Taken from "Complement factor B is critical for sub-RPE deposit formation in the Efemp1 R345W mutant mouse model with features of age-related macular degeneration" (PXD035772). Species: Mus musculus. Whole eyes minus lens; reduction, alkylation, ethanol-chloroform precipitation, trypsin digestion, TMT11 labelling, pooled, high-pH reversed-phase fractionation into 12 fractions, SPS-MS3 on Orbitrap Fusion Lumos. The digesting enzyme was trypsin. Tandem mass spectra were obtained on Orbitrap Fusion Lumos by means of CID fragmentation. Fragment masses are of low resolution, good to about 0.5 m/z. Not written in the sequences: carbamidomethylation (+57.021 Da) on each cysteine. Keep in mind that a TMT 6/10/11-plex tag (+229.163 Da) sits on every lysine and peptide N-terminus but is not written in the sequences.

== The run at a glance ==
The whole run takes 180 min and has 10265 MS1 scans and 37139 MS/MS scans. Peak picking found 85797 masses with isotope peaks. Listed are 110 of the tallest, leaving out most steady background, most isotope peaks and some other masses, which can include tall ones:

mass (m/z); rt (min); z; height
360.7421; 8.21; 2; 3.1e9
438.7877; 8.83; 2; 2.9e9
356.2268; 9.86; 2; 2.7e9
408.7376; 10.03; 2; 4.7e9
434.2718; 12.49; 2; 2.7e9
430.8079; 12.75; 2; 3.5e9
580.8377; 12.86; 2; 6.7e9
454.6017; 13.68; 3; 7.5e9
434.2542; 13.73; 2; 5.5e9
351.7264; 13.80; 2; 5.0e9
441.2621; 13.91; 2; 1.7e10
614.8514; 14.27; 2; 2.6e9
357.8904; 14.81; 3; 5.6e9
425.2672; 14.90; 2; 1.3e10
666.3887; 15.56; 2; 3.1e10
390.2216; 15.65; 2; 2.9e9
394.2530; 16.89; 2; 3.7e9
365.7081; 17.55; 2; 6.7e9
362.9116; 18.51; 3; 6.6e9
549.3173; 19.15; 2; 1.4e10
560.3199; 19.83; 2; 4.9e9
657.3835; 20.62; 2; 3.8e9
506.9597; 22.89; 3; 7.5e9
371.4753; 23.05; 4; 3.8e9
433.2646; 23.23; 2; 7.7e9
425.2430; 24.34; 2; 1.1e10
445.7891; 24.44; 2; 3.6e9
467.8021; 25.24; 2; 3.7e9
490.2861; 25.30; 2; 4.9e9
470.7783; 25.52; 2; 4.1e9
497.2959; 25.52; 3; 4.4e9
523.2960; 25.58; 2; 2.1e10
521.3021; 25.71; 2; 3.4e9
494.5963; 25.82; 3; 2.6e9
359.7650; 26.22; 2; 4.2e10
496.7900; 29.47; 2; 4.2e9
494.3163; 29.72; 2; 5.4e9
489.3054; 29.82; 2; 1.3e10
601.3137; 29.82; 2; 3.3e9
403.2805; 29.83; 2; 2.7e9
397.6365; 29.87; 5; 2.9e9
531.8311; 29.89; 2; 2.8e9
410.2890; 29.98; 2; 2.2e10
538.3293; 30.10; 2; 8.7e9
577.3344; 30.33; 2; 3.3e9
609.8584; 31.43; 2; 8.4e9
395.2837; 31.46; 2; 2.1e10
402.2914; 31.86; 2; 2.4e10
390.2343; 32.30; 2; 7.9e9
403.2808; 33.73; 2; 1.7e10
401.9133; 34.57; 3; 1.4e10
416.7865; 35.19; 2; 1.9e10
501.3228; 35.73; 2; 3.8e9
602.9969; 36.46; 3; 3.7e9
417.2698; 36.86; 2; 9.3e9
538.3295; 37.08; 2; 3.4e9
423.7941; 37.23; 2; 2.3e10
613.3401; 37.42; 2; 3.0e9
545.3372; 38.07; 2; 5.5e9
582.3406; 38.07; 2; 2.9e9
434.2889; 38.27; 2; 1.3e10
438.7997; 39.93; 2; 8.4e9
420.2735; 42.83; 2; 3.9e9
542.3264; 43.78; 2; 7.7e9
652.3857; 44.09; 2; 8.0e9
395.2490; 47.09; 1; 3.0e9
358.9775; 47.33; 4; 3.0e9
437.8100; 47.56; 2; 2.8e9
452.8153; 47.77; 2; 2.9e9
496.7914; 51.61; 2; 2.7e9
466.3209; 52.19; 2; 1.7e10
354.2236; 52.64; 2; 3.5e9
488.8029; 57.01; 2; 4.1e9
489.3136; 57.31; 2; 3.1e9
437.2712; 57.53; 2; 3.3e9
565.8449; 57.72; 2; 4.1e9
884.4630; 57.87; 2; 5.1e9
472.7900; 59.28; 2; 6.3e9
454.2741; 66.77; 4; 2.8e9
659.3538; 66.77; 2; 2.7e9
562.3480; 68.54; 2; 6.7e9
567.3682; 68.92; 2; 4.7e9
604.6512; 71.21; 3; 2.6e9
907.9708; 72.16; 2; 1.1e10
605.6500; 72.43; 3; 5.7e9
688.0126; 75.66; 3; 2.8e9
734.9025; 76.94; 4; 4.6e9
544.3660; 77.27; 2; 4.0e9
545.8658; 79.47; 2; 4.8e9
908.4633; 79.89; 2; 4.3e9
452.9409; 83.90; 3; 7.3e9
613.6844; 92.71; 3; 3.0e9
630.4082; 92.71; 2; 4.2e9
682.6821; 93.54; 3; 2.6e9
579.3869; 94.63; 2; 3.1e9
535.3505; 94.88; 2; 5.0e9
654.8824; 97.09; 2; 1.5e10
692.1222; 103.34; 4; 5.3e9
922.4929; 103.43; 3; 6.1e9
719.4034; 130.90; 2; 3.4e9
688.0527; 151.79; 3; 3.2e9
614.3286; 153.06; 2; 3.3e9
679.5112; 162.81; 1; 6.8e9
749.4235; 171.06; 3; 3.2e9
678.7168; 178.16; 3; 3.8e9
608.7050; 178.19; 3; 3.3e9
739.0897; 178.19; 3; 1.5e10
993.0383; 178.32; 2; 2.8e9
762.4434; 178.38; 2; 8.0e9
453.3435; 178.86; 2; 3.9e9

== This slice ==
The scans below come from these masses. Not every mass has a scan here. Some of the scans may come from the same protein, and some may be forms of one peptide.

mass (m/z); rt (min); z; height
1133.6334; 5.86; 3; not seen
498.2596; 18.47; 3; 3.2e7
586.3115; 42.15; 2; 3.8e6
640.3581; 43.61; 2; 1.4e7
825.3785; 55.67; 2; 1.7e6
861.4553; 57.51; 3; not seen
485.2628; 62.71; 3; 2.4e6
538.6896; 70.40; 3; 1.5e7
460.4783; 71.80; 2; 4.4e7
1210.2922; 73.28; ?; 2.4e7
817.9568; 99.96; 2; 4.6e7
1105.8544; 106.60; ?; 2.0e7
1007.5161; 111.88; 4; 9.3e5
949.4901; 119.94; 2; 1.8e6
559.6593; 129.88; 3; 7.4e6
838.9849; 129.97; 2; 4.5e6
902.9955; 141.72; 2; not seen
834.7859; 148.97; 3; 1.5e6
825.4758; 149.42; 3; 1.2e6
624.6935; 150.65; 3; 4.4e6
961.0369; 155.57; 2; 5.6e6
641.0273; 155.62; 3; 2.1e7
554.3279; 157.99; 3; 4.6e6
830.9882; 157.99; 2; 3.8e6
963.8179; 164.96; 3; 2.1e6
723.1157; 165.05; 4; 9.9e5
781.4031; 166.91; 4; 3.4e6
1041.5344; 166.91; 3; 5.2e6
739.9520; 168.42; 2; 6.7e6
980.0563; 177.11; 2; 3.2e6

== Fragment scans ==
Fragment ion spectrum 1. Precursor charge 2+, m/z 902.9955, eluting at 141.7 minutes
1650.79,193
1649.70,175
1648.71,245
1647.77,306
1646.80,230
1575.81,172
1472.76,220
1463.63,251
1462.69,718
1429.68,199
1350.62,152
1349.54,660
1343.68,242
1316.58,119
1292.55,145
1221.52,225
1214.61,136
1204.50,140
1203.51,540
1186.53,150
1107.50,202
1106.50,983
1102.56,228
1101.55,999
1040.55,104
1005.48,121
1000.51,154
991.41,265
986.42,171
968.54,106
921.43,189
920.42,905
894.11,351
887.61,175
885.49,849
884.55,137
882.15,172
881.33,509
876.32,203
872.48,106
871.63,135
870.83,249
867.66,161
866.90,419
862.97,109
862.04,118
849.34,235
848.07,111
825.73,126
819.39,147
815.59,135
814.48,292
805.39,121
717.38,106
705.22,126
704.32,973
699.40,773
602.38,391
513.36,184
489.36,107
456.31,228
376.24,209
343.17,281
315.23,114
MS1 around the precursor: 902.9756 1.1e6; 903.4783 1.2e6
Assignment: FQNGEDAPDILK, probability 99%
From: Sodium-dependent phosphate transport protein 2B (Slc34a2, Q9DBP0)
Peak annotations:
376.24	y1
489.36	y2
602.38	y3
699.40	y4-H2O
717.38	y4
805.39	b5
814.48	y5
815.59	y5 iso1
885.49	y6
894.11	precursor-H2O++
920.42	b6
921.43	b6 iso1
991.41	b7
1000.51	y7
1186.53	y9
1203.51	b9
1204.50	b9 iso1
1316.58	b10
1429.68	b11

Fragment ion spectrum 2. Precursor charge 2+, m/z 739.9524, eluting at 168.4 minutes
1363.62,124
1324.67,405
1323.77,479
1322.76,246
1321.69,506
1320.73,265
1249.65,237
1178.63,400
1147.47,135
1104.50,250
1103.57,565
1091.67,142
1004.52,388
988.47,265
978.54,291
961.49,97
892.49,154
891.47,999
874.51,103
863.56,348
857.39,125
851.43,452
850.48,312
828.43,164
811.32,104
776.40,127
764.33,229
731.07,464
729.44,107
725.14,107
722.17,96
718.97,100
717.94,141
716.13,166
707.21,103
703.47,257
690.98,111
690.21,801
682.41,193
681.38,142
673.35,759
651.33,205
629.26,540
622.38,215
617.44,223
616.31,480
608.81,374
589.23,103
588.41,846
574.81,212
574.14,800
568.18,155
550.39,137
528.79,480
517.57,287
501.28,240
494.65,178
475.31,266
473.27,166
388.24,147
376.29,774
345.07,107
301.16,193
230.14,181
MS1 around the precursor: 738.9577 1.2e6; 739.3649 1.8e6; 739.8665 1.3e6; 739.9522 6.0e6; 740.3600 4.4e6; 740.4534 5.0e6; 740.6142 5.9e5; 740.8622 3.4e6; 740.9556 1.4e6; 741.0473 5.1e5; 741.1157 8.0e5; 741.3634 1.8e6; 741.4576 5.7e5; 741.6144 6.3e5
Assignment: ASLQFDLVK, probability 99%
From: Complement C1q tumor necrosis factor-related protein 5 (C1qtnf5, Q8K479)
Peak annotations:
301.16	b1
376.29	y1
388.24	b2
473.27	a3
475.31	y2
501.28	b3
588.41	y3
589.23	y3 iso1
629.26	b4
703.47	y4
731.07	precursor-H2O++
776.40	b5
850.48	y5
874.51	b6-NH3
891.47	b6
892.49	b6 iso1
961.49	y6-NH3
978.54	y6
1004.52	b7
1091.67	y7
1103.57	b8
1104.50	b8 iso1
1178.63	y8

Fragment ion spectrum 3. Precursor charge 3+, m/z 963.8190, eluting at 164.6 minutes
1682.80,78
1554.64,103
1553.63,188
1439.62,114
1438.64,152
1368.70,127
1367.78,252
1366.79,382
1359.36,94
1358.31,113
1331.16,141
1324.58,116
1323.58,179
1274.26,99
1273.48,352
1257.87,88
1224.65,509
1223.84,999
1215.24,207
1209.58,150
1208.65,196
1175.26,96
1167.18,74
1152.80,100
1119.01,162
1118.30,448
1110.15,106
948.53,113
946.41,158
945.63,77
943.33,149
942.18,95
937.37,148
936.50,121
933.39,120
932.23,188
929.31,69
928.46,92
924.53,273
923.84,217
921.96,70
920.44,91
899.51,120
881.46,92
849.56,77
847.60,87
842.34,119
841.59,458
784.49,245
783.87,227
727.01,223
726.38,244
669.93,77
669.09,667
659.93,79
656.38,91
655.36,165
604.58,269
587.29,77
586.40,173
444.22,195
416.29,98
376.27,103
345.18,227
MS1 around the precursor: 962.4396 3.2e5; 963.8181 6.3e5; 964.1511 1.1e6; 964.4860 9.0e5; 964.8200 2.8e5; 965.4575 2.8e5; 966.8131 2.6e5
Assignment: DVPNPNQVDDDDEGFRFNPLK, probability 99%
From: Nuclear cap-binding protein subunit 1 (Ncbp1, Q3UYV9)
Peak annotations:
345.18	b1
376.27	y1
416.29	a2
444.22	b2
586.40	y3
587.29	y3 iso1
604.58	y8++
655.36	b4
656.38	b4 iso1
659.93	y9-H2O++
669.09	y9++
726.38	y10++
783.87	y11++ or y18+++
841.59	y12++
847.60	y5
849.56	b6-NH3
948.53	y14++
1118.30	y17++
1152.80	b18++
1175.26	y18++
1208.65	b9
1209.58	b9 iso1
1223.84	y19++
1257.87	b20++
1273.48	y20++
1323.58	b10
1324.58	b10 iso1
1438.64	b11
1439.62	b11 iso1
1553.63	b12
1554.64	b12 iso1
1682.80	b13

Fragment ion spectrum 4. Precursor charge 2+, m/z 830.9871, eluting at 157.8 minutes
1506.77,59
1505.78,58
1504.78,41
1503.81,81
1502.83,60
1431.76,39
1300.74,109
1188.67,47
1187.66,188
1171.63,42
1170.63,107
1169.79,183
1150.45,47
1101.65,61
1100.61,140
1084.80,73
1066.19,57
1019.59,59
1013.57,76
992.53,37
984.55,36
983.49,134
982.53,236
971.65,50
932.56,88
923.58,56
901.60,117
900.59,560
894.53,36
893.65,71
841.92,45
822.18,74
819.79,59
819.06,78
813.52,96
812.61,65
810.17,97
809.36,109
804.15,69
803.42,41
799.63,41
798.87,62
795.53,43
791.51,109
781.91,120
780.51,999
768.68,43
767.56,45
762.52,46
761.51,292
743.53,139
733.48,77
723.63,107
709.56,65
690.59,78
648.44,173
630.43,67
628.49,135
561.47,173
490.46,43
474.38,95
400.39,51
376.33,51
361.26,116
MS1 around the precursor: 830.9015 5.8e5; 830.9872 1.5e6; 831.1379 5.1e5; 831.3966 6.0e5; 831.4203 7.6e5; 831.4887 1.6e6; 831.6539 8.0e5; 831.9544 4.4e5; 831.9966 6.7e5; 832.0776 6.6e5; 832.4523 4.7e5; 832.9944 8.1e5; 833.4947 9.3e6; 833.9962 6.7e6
Assignment: MISSLPIEANK, probability 99%
From: Collagen alpha-6(VI) chain (Col6a6, Q8C6K9) (or a close relative)
Peak annotations:
361.26	b1
376.33	y1
474.38	b2
490.46	y2
561.47	y3 or b3
630.43	b4-H2O
648.44	b4
690.59	y4
733.48	a5
743.53	b5-H2O
761.51	b5
762.52	b5 iso1
803.42	y5
822.18	precursor-H2O++
900.59	y6
901.60	y6 iso1
971.65	b7
1013.57	y7
1100.61	y8 or b8
1169.79	y9-H2O
1170.63	y9-H2O iso1
1187.66	y9
1188.67	y9 iso1
1300.74	y10

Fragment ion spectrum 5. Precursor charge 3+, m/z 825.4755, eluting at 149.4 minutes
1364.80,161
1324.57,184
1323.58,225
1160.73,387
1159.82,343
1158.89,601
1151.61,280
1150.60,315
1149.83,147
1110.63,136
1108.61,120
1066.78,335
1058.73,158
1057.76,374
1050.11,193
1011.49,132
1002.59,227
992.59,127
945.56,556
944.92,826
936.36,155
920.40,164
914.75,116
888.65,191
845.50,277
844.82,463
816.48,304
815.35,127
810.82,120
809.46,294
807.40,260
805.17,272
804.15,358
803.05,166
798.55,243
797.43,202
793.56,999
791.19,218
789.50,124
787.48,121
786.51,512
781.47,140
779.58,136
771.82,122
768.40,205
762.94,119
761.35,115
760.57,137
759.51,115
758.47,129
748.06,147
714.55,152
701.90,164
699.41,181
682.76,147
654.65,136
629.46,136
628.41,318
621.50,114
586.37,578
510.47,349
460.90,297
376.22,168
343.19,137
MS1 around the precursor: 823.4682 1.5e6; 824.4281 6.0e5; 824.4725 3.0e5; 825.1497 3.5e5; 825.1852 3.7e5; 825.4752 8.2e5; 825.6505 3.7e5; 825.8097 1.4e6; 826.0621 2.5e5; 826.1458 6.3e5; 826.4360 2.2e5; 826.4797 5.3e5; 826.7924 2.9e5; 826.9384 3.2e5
Assignment: IQDLSPQVGQAYTGAALRK, probability 99%
From: Collagen alpha-6(VI) chain (Col6a6, Q8C6K9)
Peak annotations:
343.19	b1
376.22	y1
586.37	b3
654.65	y10++
699.41	b4
758.47	a5
768.40	b5-H2O
786.51	b5
888.65	y15++
944.92	y16++
945.56	y7
1002.59	y17++
1011.49	b7
1050.11	b18++
1066.78	y18++
1108.61	y8
1110.63	b8
1364.80	y11

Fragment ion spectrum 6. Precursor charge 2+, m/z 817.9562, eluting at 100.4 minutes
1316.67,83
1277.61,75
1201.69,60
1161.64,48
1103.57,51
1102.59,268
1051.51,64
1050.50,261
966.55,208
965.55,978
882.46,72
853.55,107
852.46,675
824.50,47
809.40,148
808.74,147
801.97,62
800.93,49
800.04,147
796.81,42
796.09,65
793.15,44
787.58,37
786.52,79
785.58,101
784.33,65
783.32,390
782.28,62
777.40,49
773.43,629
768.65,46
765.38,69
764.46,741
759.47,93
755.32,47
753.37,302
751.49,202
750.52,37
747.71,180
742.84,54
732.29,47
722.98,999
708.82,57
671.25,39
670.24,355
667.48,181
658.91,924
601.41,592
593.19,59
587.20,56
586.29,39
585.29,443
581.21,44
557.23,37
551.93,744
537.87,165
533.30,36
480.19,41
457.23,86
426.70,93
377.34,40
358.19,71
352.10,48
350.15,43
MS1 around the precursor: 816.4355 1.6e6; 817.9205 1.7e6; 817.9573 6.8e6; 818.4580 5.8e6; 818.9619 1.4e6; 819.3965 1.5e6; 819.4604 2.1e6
Assignment: QVQPAVLHVDQTA, probability 99%
From: Caveolae-associated protein 2 (Cavin2, Q63918)
Peak annotations:
358.19	b1
457.23	b2
533.30	y5
551.93	b8++
557.23	a3
585.29	b3
586.29	b3 iso1
601.41	b9++
658.91	b10++
670.24	y6
671.25	y6 iso1
722.98	b11++
753.37	b5
773.43	b12++
783.32	y7
784.33	y7 iso1
808.74	precursor-H2O++
824.50	a6
852.46	b6
853.55	b6 iso1
882.46	y8
965.55	b7
966.55	b7 iso1
1050.50	y10
1051.51	y10 iso1
1102.59	b8
1103.57	b8 iso1
1201.69	b9
1277.61	y12
1316.67	b10

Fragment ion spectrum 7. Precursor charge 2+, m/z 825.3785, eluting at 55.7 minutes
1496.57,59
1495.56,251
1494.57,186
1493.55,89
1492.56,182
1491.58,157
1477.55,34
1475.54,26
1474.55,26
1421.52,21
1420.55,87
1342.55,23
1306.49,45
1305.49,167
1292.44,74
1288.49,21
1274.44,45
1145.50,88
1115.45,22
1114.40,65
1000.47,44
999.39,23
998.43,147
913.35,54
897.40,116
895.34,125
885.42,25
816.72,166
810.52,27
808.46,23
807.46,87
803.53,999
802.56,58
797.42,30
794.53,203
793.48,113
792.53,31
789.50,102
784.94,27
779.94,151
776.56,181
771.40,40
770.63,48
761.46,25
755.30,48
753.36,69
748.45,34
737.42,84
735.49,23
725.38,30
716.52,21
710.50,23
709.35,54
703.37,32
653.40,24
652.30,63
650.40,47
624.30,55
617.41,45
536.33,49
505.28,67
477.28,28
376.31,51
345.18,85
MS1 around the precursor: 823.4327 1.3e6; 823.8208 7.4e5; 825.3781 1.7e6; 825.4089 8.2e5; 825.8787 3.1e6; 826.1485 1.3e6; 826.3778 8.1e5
Assignment: DCFTCSNCK, probability 99%
From: Four and a half LIM domains protein 1 (Fhl1, P97447)
Peak annotations:
345.18	b1
376.31	y1
477.28	a2
505.28	b2
536.33	y2
624.30	a3
650.40	y3
652.30	b3
725.38	a4
737.42	y4
753.36	b4
885.42	a5
895.34	b5-H2O
897.40	y5
913.35	b5
998.43	y6
999.39	y6 iso1
1000.47	b6
1114.40	b7
1115.45	b7 iso1
1145.50	y7
1274.44	b8
1288.49	y8-NH3
1305.49	y8
1306.49	y8 iso1

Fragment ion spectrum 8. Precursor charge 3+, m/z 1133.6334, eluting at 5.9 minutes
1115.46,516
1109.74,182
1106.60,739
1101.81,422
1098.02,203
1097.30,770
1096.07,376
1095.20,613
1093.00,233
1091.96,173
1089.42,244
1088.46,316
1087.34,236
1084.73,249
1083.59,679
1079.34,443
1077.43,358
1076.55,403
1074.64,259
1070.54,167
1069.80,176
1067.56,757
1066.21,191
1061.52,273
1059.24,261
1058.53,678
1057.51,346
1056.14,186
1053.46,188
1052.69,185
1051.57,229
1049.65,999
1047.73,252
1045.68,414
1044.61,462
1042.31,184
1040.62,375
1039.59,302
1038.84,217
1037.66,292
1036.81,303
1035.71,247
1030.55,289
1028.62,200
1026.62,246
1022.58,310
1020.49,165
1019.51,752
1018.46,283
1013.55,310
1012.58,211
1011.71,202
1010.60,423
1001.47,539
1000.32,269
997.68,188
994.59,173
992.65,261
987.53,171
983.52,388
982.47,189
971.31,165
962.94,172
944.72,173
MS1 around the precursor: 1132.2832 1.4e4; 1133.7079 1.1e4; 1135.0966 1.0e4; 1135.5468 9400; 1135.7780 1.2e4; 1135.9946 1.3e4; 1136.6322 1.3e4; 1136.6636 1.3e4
Assignment: unassigned

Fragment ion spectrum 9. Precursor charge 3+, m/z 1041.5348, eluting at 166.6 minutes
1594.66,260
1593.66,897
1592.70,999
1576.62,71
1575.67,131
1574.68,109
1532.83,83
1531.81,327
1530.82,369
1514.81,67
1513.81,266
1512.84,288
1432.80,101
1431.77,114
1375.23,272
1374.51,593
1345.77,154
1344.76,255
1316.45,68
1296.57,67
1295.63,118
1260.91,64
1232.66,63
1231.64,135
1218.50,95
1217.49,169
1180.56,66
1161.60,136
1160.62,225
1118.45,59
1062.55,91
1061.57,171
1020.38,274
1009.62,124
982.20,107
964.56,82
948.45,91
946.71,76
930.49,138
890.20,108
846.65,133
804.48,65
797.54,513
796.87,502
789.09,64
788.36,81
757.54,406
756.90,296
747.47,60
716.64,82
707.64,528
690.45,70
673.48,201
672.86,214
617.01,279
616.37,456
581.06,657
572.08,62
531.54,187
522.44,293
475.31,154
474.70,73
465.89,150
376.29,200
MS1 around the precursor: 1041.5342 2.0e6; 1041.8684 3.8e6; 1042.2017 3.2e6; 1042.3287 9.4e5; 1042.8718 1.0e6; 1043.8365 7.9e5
Assignment: VSTTENSLVALSVPAEDDTCNSQVK, probability 99%
From: LIM domain and actin-binding protein 1 (Lima1, Q9ERG0)
Peak annotations:
376.29	y1
474.70	b7++
475.31	y2
581.06	b9++
616.37	b10++
672.86	b11++
690.45	y4
707.64	b12-H2O++
716.64	b12++
747.47	b5
756.90	b13-H2O++
788.36	y12-NH3++ or y12-H2O++
796.87	y12++
804.48	y5
846.65	y13++
890.20	y14++
930.49	b7-H2O
946.71	y15++
948.45	b7
964.56	y6
982.20	y16++
1061.57	b8
1062.55	b8 iso1
1160.62	b9
1161.60	b9 iso1
1180.56	y8
1217.49	b21++
1231.64	b10
1232.66	b10 iso1
1260.91	b22++
1295.63	y9
1296.57	y9 iso1
1344.76	b11
1345.77	b11 iso1
1374.51	b24++
1431.77	b12
1432.80	b12 iso1
1512.84	b13-H2O
1513.81	b13-H2O iso1
1530.82	b13
1531.81	b13 iso1
1574.68	y12-H2O
1575.67	y12-NH3
1576.62	y12-NH3 iso1
1592.70	y12
1593.66	y12 iso1

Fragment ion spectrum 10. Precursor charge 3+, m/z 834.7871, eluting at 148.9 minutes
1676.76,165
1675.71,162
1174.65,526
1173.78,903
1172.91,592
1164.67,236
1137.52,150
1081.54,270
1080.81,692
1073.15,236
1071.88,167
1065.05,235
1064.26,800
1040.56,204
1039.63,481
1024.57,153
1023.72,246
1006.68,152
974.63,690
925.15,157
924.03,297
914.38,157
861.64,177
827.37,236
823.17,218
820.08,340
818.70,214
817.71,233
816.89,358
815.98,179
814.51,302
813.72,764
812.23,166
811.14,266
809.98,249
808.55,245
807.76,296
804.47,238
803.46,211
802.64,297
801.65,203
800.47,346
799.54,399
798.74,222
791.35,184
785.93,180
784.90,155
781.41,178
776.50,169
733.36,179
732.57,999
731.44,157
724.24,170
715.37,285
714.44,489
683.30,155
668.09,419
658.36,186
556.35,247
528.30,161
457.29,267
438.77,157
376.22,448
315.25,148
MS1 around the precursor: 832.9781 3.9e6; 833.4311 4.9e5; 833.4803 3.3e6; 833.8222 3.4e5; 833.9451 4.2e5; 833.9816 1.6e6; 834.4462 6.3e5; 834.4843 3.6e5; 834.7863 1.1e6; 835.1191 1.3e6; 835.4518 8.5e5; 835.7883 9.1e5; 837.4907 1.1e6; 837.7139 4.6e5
Assignment: INVTGIPDELSEEQTRDK, probability 99%
From: N-myc-interactor (Nmi, O35309)
Peak annotations:
315.25	a1
376.22	y1
438.77	y5++
457.29	b2
528.30	a3
556.35	b3
668.09	y9++
714.44	b5
715.37	b5 iso1
731.44	y4-NH3
732.57	y10++
813.72	b13++
827.37	b6
1006.68	b16++
1023.72	y16++
1039.63	b8
1040.56	b8 iso1
1064.26	b17++
1080.81	y17++
1675.71	y12
1676.76	y12 iso1

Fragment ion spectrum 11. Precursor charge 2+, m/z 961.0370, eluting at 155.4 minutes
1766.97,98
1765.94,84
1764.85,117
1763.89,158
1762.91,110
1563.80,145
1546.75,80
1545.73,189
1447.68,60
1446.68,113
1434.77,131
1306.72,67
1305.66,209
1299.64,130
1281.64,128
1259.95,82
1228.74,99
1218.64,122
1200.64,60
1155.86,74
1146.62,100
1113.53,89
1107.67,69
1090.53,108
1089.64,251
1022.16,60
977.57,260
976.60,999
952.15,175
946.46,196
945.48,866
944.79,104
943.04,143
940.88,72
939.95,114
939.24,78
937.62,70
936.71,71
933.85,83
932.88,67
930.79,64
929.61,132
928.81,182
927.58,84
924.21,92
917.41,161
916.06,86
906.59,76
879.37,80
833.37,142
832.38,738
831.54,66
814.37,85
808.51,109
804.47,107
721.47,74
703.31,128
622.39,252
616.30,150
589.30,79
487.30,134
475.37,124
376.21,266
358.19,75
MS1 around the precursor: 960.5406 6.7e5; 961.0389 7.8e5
Assignment: QEESEIPASVFVK, probability 99%
From: Caveolae-associated protein 2 (Cavin2, Q63918)
Peak annotations:
376.21	y1
475.37	y2
487.30	b2
616.30	b3
622.39	y3
703.31	b4
721.47	y4
808.51	y5
814.37	b5-H2O
832.38	b5
833.37	b5 iso1
917.41	a6
945.48	b6
946.46	b6 iso1
952.15	precursor-H2O++
976.60	y7
977.57	y7 iso1
1089.64	y8
1090.53	y8 iso1
1113.53	b8
1218.64	y9
1281.64	b10-H2O
1299.64	b10
1305.66	y10
1306.72	y10 iso1
1434.77	y11
1446.68	b11
1447.68	b11 iso1
1545.73	b12
1563.80	y12

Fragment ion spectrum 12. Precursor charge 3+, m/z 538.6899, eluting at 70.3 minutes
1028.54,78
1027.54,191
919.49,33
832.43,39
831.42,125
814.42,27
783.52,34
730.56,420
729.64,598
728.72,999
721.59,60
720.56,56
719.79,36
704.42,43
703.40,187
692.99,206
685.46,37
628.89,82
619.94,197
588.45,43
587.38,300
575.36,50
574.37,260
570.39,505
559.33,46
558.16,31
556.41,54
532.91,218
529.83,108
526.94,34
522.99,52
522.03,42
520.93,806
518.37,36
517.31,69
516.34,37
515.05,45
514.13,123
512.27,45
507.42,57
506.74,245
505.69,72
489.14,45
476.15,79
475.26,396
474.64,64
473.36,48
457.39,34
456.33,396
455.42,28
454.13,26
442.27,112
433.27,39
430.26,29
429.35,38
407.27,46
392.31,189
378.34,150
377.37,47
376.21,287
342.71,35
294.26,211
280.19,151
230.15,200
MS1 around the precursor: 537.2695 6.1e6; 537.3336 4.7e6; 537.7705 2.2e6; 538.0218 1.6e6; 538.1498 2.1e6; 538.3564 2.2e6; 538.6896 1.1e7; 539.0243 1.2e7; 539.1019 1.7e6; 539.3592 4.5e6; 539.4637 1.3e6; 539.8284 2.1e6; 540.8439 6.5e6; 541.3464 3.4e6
Assignment: KPVQEVVK, probability 99%
From: Alcohol dehydrogenase 6B (class V) (Adh6b, A0A1D5RMB0)
Peak annotations:
294.26	b1++
342.71	b2++
376.21	y1
377.37	y1 iso1
392.31	b3++
456.33	b4++
475.26	y2
476.15	y2 iso1
514.13	y7++
520.93	b5++
532.91	precursor-H2O+++
559.33	a1
570.39	b6++
574.37	y3
575.36	y3 iso1
587.38	b1
588.45	b1 iso1
619.94	b7++
703.40	y4
704.42	y4 iso1
783.52	b3
814.42	y5-NH3
831.42	y5
832.43	y5 iso1
1027.54	y7
1028.54	y7 iso1

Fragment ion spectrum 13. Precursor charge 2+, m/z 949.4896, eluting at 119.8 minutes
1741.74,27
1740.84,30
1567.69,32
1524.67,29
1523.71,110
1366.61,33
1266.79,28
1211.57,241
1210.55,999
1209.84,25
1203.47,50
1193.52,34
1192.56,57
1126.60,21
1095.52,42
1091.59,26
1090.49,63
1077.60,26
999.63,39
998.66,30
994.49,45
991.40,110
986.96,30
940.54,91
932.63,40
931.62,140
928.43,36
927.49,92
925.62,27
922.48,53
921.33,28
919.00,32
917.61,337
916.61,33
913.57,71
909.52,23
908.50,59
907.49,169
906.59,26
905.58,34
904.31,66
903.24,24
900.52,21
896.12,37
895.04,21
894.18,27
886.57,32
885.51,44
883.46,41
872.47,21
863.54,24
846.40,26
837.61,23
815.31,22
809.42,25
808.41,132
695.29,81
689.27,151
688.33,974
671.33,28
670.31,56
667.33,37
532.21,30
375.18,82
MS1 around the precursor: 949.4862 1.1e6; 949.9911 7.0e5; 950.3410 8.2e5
Assignment: TSNYLVSTDPTDLSR, probability 99%
From: Tubby-related protein 3 (Tulp3, O88413)
Peak annotations:
375.18	y3
532.21	b3
667.33	a4
670.31	y6-H2O
688.33	y6
689.27	y6 iso1
695.29	b4
808.41	b5
809.42	b5 iso1
904.31	y8
907.49	b6
908.50	b6 iso1
940.54	precursor-H2O++
991.40	y9
994.49	b7
1077.60	b8-H2O
1090.49	y10
1091.59	y10 iso1
1095.52	b8
1192.56	b9-H2O
1210.55	b9
1211.57	b9 iso1
1366.61	y12
1523.71	b12
1524.67	b12 iso1
1567.69	y14

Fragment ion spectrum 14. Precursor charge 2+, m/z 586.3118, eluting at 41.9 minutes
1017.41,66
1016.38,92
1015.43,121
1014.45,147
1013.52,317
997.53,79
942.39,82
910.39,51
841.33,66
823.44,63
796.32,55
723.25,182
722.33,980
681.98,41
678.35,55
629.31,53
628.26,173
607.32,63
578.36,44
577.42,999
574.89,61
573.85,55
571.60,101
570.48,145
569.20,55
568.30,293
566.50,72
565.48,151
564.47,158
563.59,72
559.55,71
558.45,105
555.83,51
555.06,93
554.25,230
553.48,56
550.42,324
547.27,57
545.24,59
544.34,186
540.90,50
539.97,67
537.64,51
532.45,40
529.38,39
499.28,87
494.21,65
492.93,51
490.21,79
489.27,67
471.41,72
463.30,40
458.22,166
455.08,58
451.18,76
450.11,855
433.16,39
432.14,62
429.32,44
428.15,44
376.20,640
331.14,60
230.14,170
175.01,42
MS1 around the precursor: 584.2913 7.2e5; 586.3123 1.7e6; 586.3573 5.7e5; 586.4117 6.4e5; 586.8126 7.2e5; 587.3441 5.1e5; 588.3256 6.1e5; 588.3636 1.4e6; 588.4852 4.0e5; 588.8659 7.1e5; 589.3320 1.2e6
Assignment: TYLDTSSR, probability 99%
From: Dedicator of cytokinesis protein 2 (Dock2, Q8C3J5)
Peak annotations:
175.01	y1
432.14	y4-H2O
450.11	y4
451.18	y4 iso1
494.21	b2
547.27	y5-H2O
577.42	precursor-H2O++
607.32	b3
678.35	y6
722.33	b4
723.25	b4 iso1
841.33	y7
910.39	b6
997.53	b7

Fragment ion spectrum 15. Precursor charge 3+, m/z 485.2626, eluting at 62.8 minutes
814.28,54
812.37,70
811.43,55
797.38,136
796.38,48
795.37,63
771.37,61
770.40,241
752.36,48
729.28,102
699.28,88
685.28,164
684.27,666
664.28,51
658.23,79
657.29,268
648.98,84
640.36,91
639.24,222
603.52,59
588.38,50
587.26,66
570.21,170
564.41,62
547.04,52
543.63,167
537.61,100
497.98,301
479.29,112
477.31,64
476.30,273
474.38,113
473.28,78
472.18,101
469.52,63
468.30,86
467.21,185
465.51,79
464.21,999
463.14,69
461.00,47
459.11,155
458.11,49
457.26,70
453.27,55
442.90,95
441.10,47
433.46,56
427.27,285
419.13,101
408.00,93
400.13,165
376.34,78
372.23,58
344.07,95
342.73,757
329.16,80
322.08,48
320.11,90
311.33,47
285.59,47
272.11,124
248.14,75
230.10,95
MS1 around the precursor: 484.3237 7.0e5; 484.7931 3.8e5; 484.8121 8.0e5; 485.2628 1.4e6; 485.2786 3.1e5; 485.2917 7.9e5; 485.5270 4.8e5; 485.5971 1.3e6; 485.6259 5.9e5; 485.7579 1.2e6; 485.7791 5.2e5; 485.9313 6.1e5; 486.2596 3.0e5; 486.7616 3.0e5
Assignment: NPESLPQHFR, probability 99%
From: LIM domain and actin-binding protein 1 (Lima1, Q9ERG0)
Peak annotations:
230.10	y3++
322.08	y2
342.73	y5++
344.07	b1
442.90	y7++
459.11	y3
479.29	precursor-H2O+++
497.98	b7++
570.21	b3
587.26	y4
639.24	b4-H2O
657.29	b4
658.23	b4 iso1
684.27	y5
685.28	y5 iso1
752.36	b5-H2O
770.40	b5
771.37	b5 iso1
797.38	y6

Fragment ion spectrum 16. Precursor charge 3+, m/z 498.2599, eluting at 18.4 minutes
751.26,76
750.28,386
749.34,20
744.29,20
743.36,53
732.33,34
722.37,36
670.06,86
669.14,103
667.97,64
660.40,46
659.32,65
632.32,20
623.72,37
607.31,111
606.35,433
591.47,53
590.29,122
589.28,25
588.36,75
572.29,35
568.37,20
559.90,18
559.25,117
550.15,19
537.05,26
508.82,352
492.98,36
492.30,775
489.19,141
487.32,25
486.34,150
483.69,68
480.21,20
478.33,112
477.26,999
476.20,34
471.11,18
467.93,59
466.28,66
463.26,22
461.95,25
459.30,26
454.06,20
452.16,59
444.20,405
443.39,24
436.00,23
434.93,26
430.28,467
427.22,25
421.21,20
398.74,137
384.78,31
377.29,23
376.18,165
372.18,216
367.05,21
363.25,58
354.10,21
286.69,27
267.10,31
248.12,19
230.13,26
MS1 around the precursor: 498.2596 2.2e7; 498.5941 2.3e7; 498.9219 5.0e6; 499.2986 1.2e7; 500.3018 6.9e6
Assignment: CVTCHETK, probability 99%
From: Four and a half LIM domains protein 1 (Fhl1, P97447)
Peak annotations:
372.18	y4++
376.18	y1
377.29	y1 iso1
444.20	b5++
452.16	y5++
459.30	y2-H2O
477.26	y2
478.33	y2 iso1
489.19	b2
492.30	precursor-H2O+++
508.82	b6++
559.25	b7++
572.29	b3-H2O
590.29	b3
591.47	b3 iso1
606.35	y3
607.31	y3 iso1
743.36	y4
744.29	y4 iso1
750.28	b4
751.26	b4 iso1

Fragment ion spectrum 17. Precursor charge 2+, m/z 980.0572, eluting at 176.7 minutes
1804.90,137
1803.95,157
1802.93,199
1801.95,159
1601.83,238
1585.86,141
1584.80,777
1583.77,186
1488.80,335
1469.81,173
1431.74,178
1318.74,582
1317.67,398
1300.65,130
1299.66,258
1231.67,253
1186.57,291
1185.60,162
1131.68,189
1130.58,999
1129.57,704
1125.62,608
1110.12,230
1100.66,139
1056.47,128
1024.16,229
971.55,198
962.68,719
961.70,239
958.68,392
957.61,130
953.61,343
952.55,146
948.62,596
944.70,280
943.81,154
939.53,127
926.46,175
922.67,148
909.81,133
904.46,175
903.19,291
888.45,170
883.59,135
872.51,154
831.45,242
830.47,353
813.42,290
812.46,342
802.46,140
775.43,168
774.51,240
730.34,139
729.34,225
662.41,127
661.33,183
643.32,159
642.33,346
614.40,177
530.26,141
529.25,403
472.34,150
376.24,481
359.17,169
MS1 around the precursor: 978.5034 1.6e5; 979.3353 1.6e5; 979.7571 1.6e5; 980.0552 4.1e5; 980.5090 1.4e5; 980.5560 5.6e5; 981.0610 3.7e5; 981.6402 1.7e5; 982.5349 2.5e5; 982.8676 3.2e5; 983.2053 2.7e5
Assignment: ELGISTPEELGLDK, probability 99%
From: Cytochrome c oxidase subunit 5A, mitochondrial (Cox5a, P12787)
Peak annotations:
359.17	b1
376.24	y1
472.34	b2
529.25	b3
530.26	b3 iso1
614.40	a4
642.33	b4
661.33	y4
729.34	b5
730.34	b5 iso1
774.51	y5
802.46	a6
812.46	b6-H2O
830.47	b6
831.45	b6 iso1
1056.47	b8
1129.57	y8
1185.60	b9
1299.66	y10-H2O
1317.67	y10
1469.81	y12-H2O
1583.77	b13

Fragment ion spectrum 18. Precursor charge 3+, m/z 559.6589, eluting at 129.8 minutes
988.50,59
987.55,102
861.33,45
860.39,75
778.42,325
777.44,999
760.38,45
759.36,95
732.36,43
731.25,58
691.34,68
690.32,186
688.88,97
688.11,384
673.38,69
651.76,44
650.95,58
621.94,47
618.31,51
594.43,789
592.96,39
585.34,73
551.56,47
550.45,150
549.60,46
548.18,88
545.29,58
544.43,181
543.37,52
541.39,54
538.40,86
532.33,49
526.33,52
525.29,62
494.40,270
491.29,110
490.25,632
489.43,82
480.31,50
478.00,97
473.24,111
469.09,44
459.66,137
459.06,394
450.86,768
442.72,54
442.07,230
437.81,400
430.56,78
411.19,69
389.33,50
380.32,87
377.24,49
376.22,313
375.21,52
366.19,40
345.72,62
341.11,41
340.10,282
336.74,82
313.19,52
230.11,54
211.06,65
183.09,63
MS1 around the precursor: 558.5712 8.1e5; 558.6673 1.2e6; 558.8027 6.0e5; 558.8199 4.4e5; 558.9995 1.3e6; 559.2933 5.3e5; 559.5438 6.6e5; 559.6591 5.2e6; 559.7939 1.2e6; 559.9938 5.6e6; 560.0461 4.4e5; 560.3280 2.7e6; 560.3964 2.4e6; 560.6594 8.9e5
Against scan 4, the neutral mass is about 16.00 Da heavier. Recurring here: that scan's y1 and y4. Shifted by that mass: scan 4's b5 to 777.44, b7 to 987.55.
Assignment: M(+15.99)ISSLPIEANK, probability 99%
From: Collagen alpha-6(VI) chain (Col6a6, Q8C6K9) (or a close relative)
Peak annotations:
345.72	y4++
376.22	y1
380.32	b5-H2O++
389.33	b5++
437.81	b6++
450.86	y6++
473.24	y2-NH3 or b2-NH3
490.25	y2 or b2
494.40	b7++
543.37	y3-H2O
594.43	y9++ or b9++
650.95	y10++
690.32	y4
691.34	y4 iso1
759.36	b5-H2O
760.38	b5-H2O iso1
777.44	b5
778.42	b5 iso1
987.55	b7
988.50	b7 iso1

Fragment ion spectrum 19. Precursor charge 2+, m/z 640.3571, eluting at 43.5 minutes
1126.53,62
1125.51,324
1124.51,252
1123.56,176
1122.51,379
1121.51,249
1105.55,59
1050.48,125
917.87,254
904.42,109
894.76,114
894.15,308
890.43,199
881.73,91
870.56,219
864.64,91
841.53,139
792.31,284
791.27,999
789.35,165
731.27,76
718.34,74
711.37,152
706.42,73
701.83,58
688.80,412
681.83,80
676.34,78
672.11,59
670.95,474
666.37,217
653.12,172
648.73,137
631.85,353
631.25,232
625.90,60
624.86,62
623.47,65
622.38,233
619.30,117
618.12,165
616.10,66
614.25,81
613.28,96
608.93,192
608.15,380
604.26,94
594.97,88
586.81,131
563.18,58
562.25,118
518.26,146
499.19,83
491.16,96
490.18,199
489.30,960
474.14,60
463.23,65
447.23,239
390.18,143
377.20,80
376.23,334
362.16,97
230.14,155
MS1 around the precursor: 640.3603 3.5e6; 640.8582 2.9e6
Assignment: CTANDLK, probability 98%
From: DNA ligase 3 (Lig3, P97386)
Peak annotations:
362.16	a1
376.23	y1
377.20	y1 iso1
390.18	b1
463.23	a2
474.14	b2-NH3
489.30	y2
490.18	y2 iso1
491.16	b2
562.25	b3
563.18	b3 iso1
604.26	y3
631.25	precursor-H2O++
676.34	b4
718.34	y4
789.35	y5
791.27	b5
792.31	b5 iso1
890.43	y6
904.42	b6

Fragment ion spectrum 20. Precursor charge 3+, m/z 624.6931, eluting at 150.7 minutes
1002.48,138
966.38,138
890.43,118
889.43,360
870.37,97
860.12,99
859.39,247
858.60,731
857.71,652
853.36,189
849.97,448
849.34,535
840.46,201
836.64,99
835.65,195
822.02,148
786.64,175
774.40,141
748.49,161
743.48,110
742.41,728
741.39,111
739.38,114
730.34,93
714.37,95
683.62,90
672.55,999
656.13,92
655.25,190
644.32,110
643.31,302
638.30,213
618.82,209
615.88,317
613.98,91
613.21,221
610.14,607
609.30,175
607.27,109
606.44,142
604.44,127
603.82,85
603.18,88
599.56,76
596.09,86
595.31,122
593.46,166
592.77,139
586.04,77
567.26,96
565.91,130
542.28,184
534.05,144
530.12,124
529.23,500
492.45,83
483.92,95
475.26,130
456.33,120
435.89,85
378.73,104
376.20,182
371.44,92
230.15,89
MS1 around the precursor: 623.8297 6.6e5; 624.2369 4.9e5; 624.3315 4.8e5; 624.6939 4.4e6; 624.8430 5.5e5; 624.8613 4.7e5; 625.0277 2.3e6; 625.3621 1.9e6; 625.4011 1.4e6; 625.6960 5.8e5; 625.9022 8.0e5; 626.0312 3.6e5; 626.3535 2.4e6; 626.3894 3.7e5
Assignment: ALDNVFLNTPNLRR, probability 99%
From: Collagen alpha-6(VI) chain (Col6a6, Q8C6K9)
Peak annotations:
378.73	y6++
435.89	y7++
492.45	y8++
529.23	b3
530.12	b3 iso1
565.91	y9++
609.30	b9++
618.82	precursor-H2O+++
638.30	y5-NH3
643.31	b4
644.32	b4 iso1
655.25	y5
656.13	y5 iso1
672.55	y11++
730.34	y12++
739.38	y6-NH3
742.41	b5
743.48	b5 iso1
786.64	y13++
840.46	b13-H2O++
849.34	b13++
870.37	y7
889.43	b6
890.43	b6 iso1
1002.48	b7

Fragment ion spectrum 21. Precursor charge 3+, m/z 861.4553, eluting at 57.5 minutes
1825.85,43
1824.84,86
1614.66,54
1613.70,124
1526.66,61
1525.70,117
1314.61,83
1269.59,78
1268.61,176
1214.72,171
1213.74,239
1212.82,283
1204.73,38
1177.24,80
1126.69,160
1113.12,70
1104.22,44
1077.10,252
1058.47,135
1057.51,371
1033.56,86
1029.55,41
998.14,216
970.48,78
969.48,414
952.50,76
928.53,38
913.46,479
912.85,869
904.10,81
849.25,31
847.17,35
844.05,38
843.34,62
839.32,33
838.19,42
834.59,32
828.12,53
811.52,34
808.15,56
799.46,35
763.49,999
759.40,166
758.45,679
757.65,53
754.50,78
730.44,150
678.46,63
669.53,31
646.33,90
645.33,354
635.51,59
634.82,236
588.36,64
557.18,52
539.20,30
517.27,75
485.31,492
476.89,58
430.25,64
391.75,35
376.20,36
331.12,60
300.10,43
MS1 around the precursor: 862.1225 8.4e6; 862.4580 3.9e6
Assignment: TVSAGIP(+15.99)GEP(+15.99)GSP(+15.99)GEP(+15.99)GPP(+15.99)GRK, probability 65%; alternatively TVSAGIP(+15.99)GEP(+15.99)GSP(+15.99)GEP(+15.99)GP(+15.99)PGRK, probability 10%
From: Collagen alpha-6(VI) chain (Col6a6, Q8C6K9), if the peptide is right
Peak annotations for the leading candidate:
331.12	b1
376.20	y1
430.25	b2
485.31	y7++
517.27	b3
588.36	b4
634.82	y10++
645.33	b5
646.33	b5 iso1
678.46	y11++
730.44	a6
754.50	y13-H2O++
758.45	b6
759.40	b6 iso1
763.49	y13++
799.46	y5
828.12	y14++
904.10	y16-H2O++
912.85	y16++
928.53	b8
952.50	y7-NH3
969.48	y7
970.48	y7 iso1
998.14	y18++
1029.55	a9
1033.56	y19++
1057.51	b9
1058.47	b9 iso1
1077.10	y20++
1104.22	b21++
1126.69	y21++
1268.61	y10
1269.59	y10 iso1
1314.61	b12
1525.70	y13
1526.66	y13 iso1
1613.70	b15
1614.66	b15 iso1
1824.84	y16
1825.85	y16 iso1

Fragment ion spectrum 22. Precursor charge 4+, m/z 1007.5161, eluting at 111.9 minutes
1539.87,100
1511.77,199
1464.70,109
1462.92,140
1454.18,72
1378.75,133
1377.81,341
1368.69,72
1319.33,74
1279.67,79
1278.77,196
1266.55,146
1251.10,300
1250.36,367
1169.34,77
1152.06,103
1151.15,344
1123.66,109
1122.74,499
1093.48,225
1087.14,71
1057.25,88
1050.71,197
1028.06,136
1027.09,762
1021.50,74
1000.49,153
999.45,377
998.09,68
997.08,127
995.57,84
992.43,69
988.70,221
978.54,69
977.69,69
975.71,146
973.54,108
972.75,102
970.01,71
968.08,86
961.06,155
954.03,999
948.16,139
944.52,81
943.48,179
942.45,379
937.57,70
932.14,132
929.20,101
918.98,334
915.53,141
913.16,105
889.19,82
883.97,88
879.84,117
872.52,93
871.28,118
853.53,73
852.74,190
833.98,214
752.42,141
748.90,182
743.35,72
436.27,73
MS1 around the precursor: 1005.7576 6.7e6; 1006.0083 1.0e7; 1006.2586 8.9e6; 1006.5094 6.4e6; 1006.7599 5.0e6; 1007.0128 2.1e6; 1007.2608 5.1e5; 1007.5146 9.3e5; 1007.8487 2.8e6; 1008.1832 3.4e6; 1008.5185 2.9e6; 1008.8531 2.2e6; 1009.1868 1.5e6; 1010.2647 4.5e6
Assignment: none found

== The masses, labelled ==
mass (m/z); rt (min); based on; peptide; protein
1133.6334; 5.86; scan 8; unknown; -
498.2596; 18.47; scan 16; CVTCHETK; Fhl1
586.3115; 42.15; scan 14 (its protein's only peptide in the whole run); TYLDTSSR; Dock2 (rests on one peptide)
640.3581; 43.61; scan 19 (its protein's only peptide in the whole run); CTANDLK; Lig3 (rests on one peptide)
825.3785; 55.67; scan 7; DCFTCSNCK; Fhl1
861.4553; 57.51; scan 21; TVSAGIP(+15.99)GEP(+15.99)GSP(+15.99)GEP(+15.99)GPP(+15.99)GRK (uncertain); Col6a6, if the peptide is right
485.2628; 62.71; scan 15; NPESLPQHFR; Lima1
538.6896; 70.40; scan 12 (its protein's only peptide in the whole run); KPVQEVVK; Adh6b (rests on one peptide)
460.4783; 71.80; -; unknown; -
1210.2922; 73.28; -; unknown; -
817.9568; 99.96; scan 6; QVQPAVLHVDQTA; Cavin2
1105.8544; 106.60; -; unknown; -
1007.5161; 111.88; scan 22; unknown; -
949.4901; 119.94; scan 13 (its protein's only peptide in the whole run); TSNYLVSTDPTDLSR; Tulp3 (rests on one peptide)
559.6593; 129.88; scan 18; M(+15.99)ISSLPIEANK; Col6a6 (or a close relative)
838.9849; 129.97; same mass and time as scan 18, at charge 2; M(+15.99)ISSLPIEANK; Col6a6 (or a close relative)
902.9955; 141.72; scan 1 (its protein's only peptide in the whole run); FQNGEDAPDILK; Slc34a2 (rests on one peptide)
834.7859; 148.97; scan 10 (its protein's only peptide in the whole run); INVTGIPDELSEEQTRDK; Nmi (rests on one peptide)
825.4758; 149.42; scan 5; IQDLSPQVGQAYTGAALRK; Col6a6
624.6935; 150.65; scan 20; ALDNVFLNTPNLRR; Col6a6
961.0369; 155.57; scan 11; QEESEIPASVFVK; Cavin2
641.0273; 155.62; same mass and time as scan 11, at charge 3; QEESEIPASVFVK; Cavin2
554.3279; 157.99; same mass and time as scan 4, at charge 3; MISSLPIEANK; Col6a6 (or a close relative)
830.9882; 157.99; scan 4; MISSLPIEANK; Col6a6 (or a close relative)
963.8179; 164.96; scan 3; DVPNPNQVDDDDEGFRFNPLK; Ncbp1
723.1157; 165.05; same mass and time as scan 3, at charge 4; DVPNPNQVDDDDEGFRFNPLK; Ncbp1
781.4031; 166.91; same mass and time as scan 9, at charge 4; VSTTENSLVALSVPAEDDTCNSQVK; Lima1
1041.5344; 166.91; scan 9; VSTTENSLVALSVPAEDDTCNSQVK; Lima1
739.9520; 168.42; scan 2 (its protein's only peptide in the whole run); ASLQFDLVK; C1qtnf5 (rests on one peptide)
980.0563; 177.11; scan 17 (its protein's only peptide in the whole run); ELGISTPEELGLDK; Cox5a (rests on one peptide)

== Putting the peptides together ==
- Scans 4, 5, 18 and 20: 3 peptides of Collagen alpha-6(VI) chain (Col6a6, Q8C6K9). These scans cover residues 52-62, 295-313 and 2067-2080 of its 2265 residues. 1 of the peptides could also come from a close relative. Scan 21 may belong here too.
- Scans 6 and 11: 2 peptides of Caveolae-associated protein 2 (Cavin2, Q63918). These scans cover residues 161-173 and 406-418 of its 418 residues.
- Scans 7 and 16: 2 peptides of Four and a half LIM domains protein 1 (Fhl1, P97447). These scans cover residues 125-133 and 150-157 of its 280 residues.
- Scans 9 and 15: 2 peptides of LIM domain and actin-binding protein 1 (Lima1, Q9ERG0). These scans cover residues 56-65 and 323-347 of its 753 residues.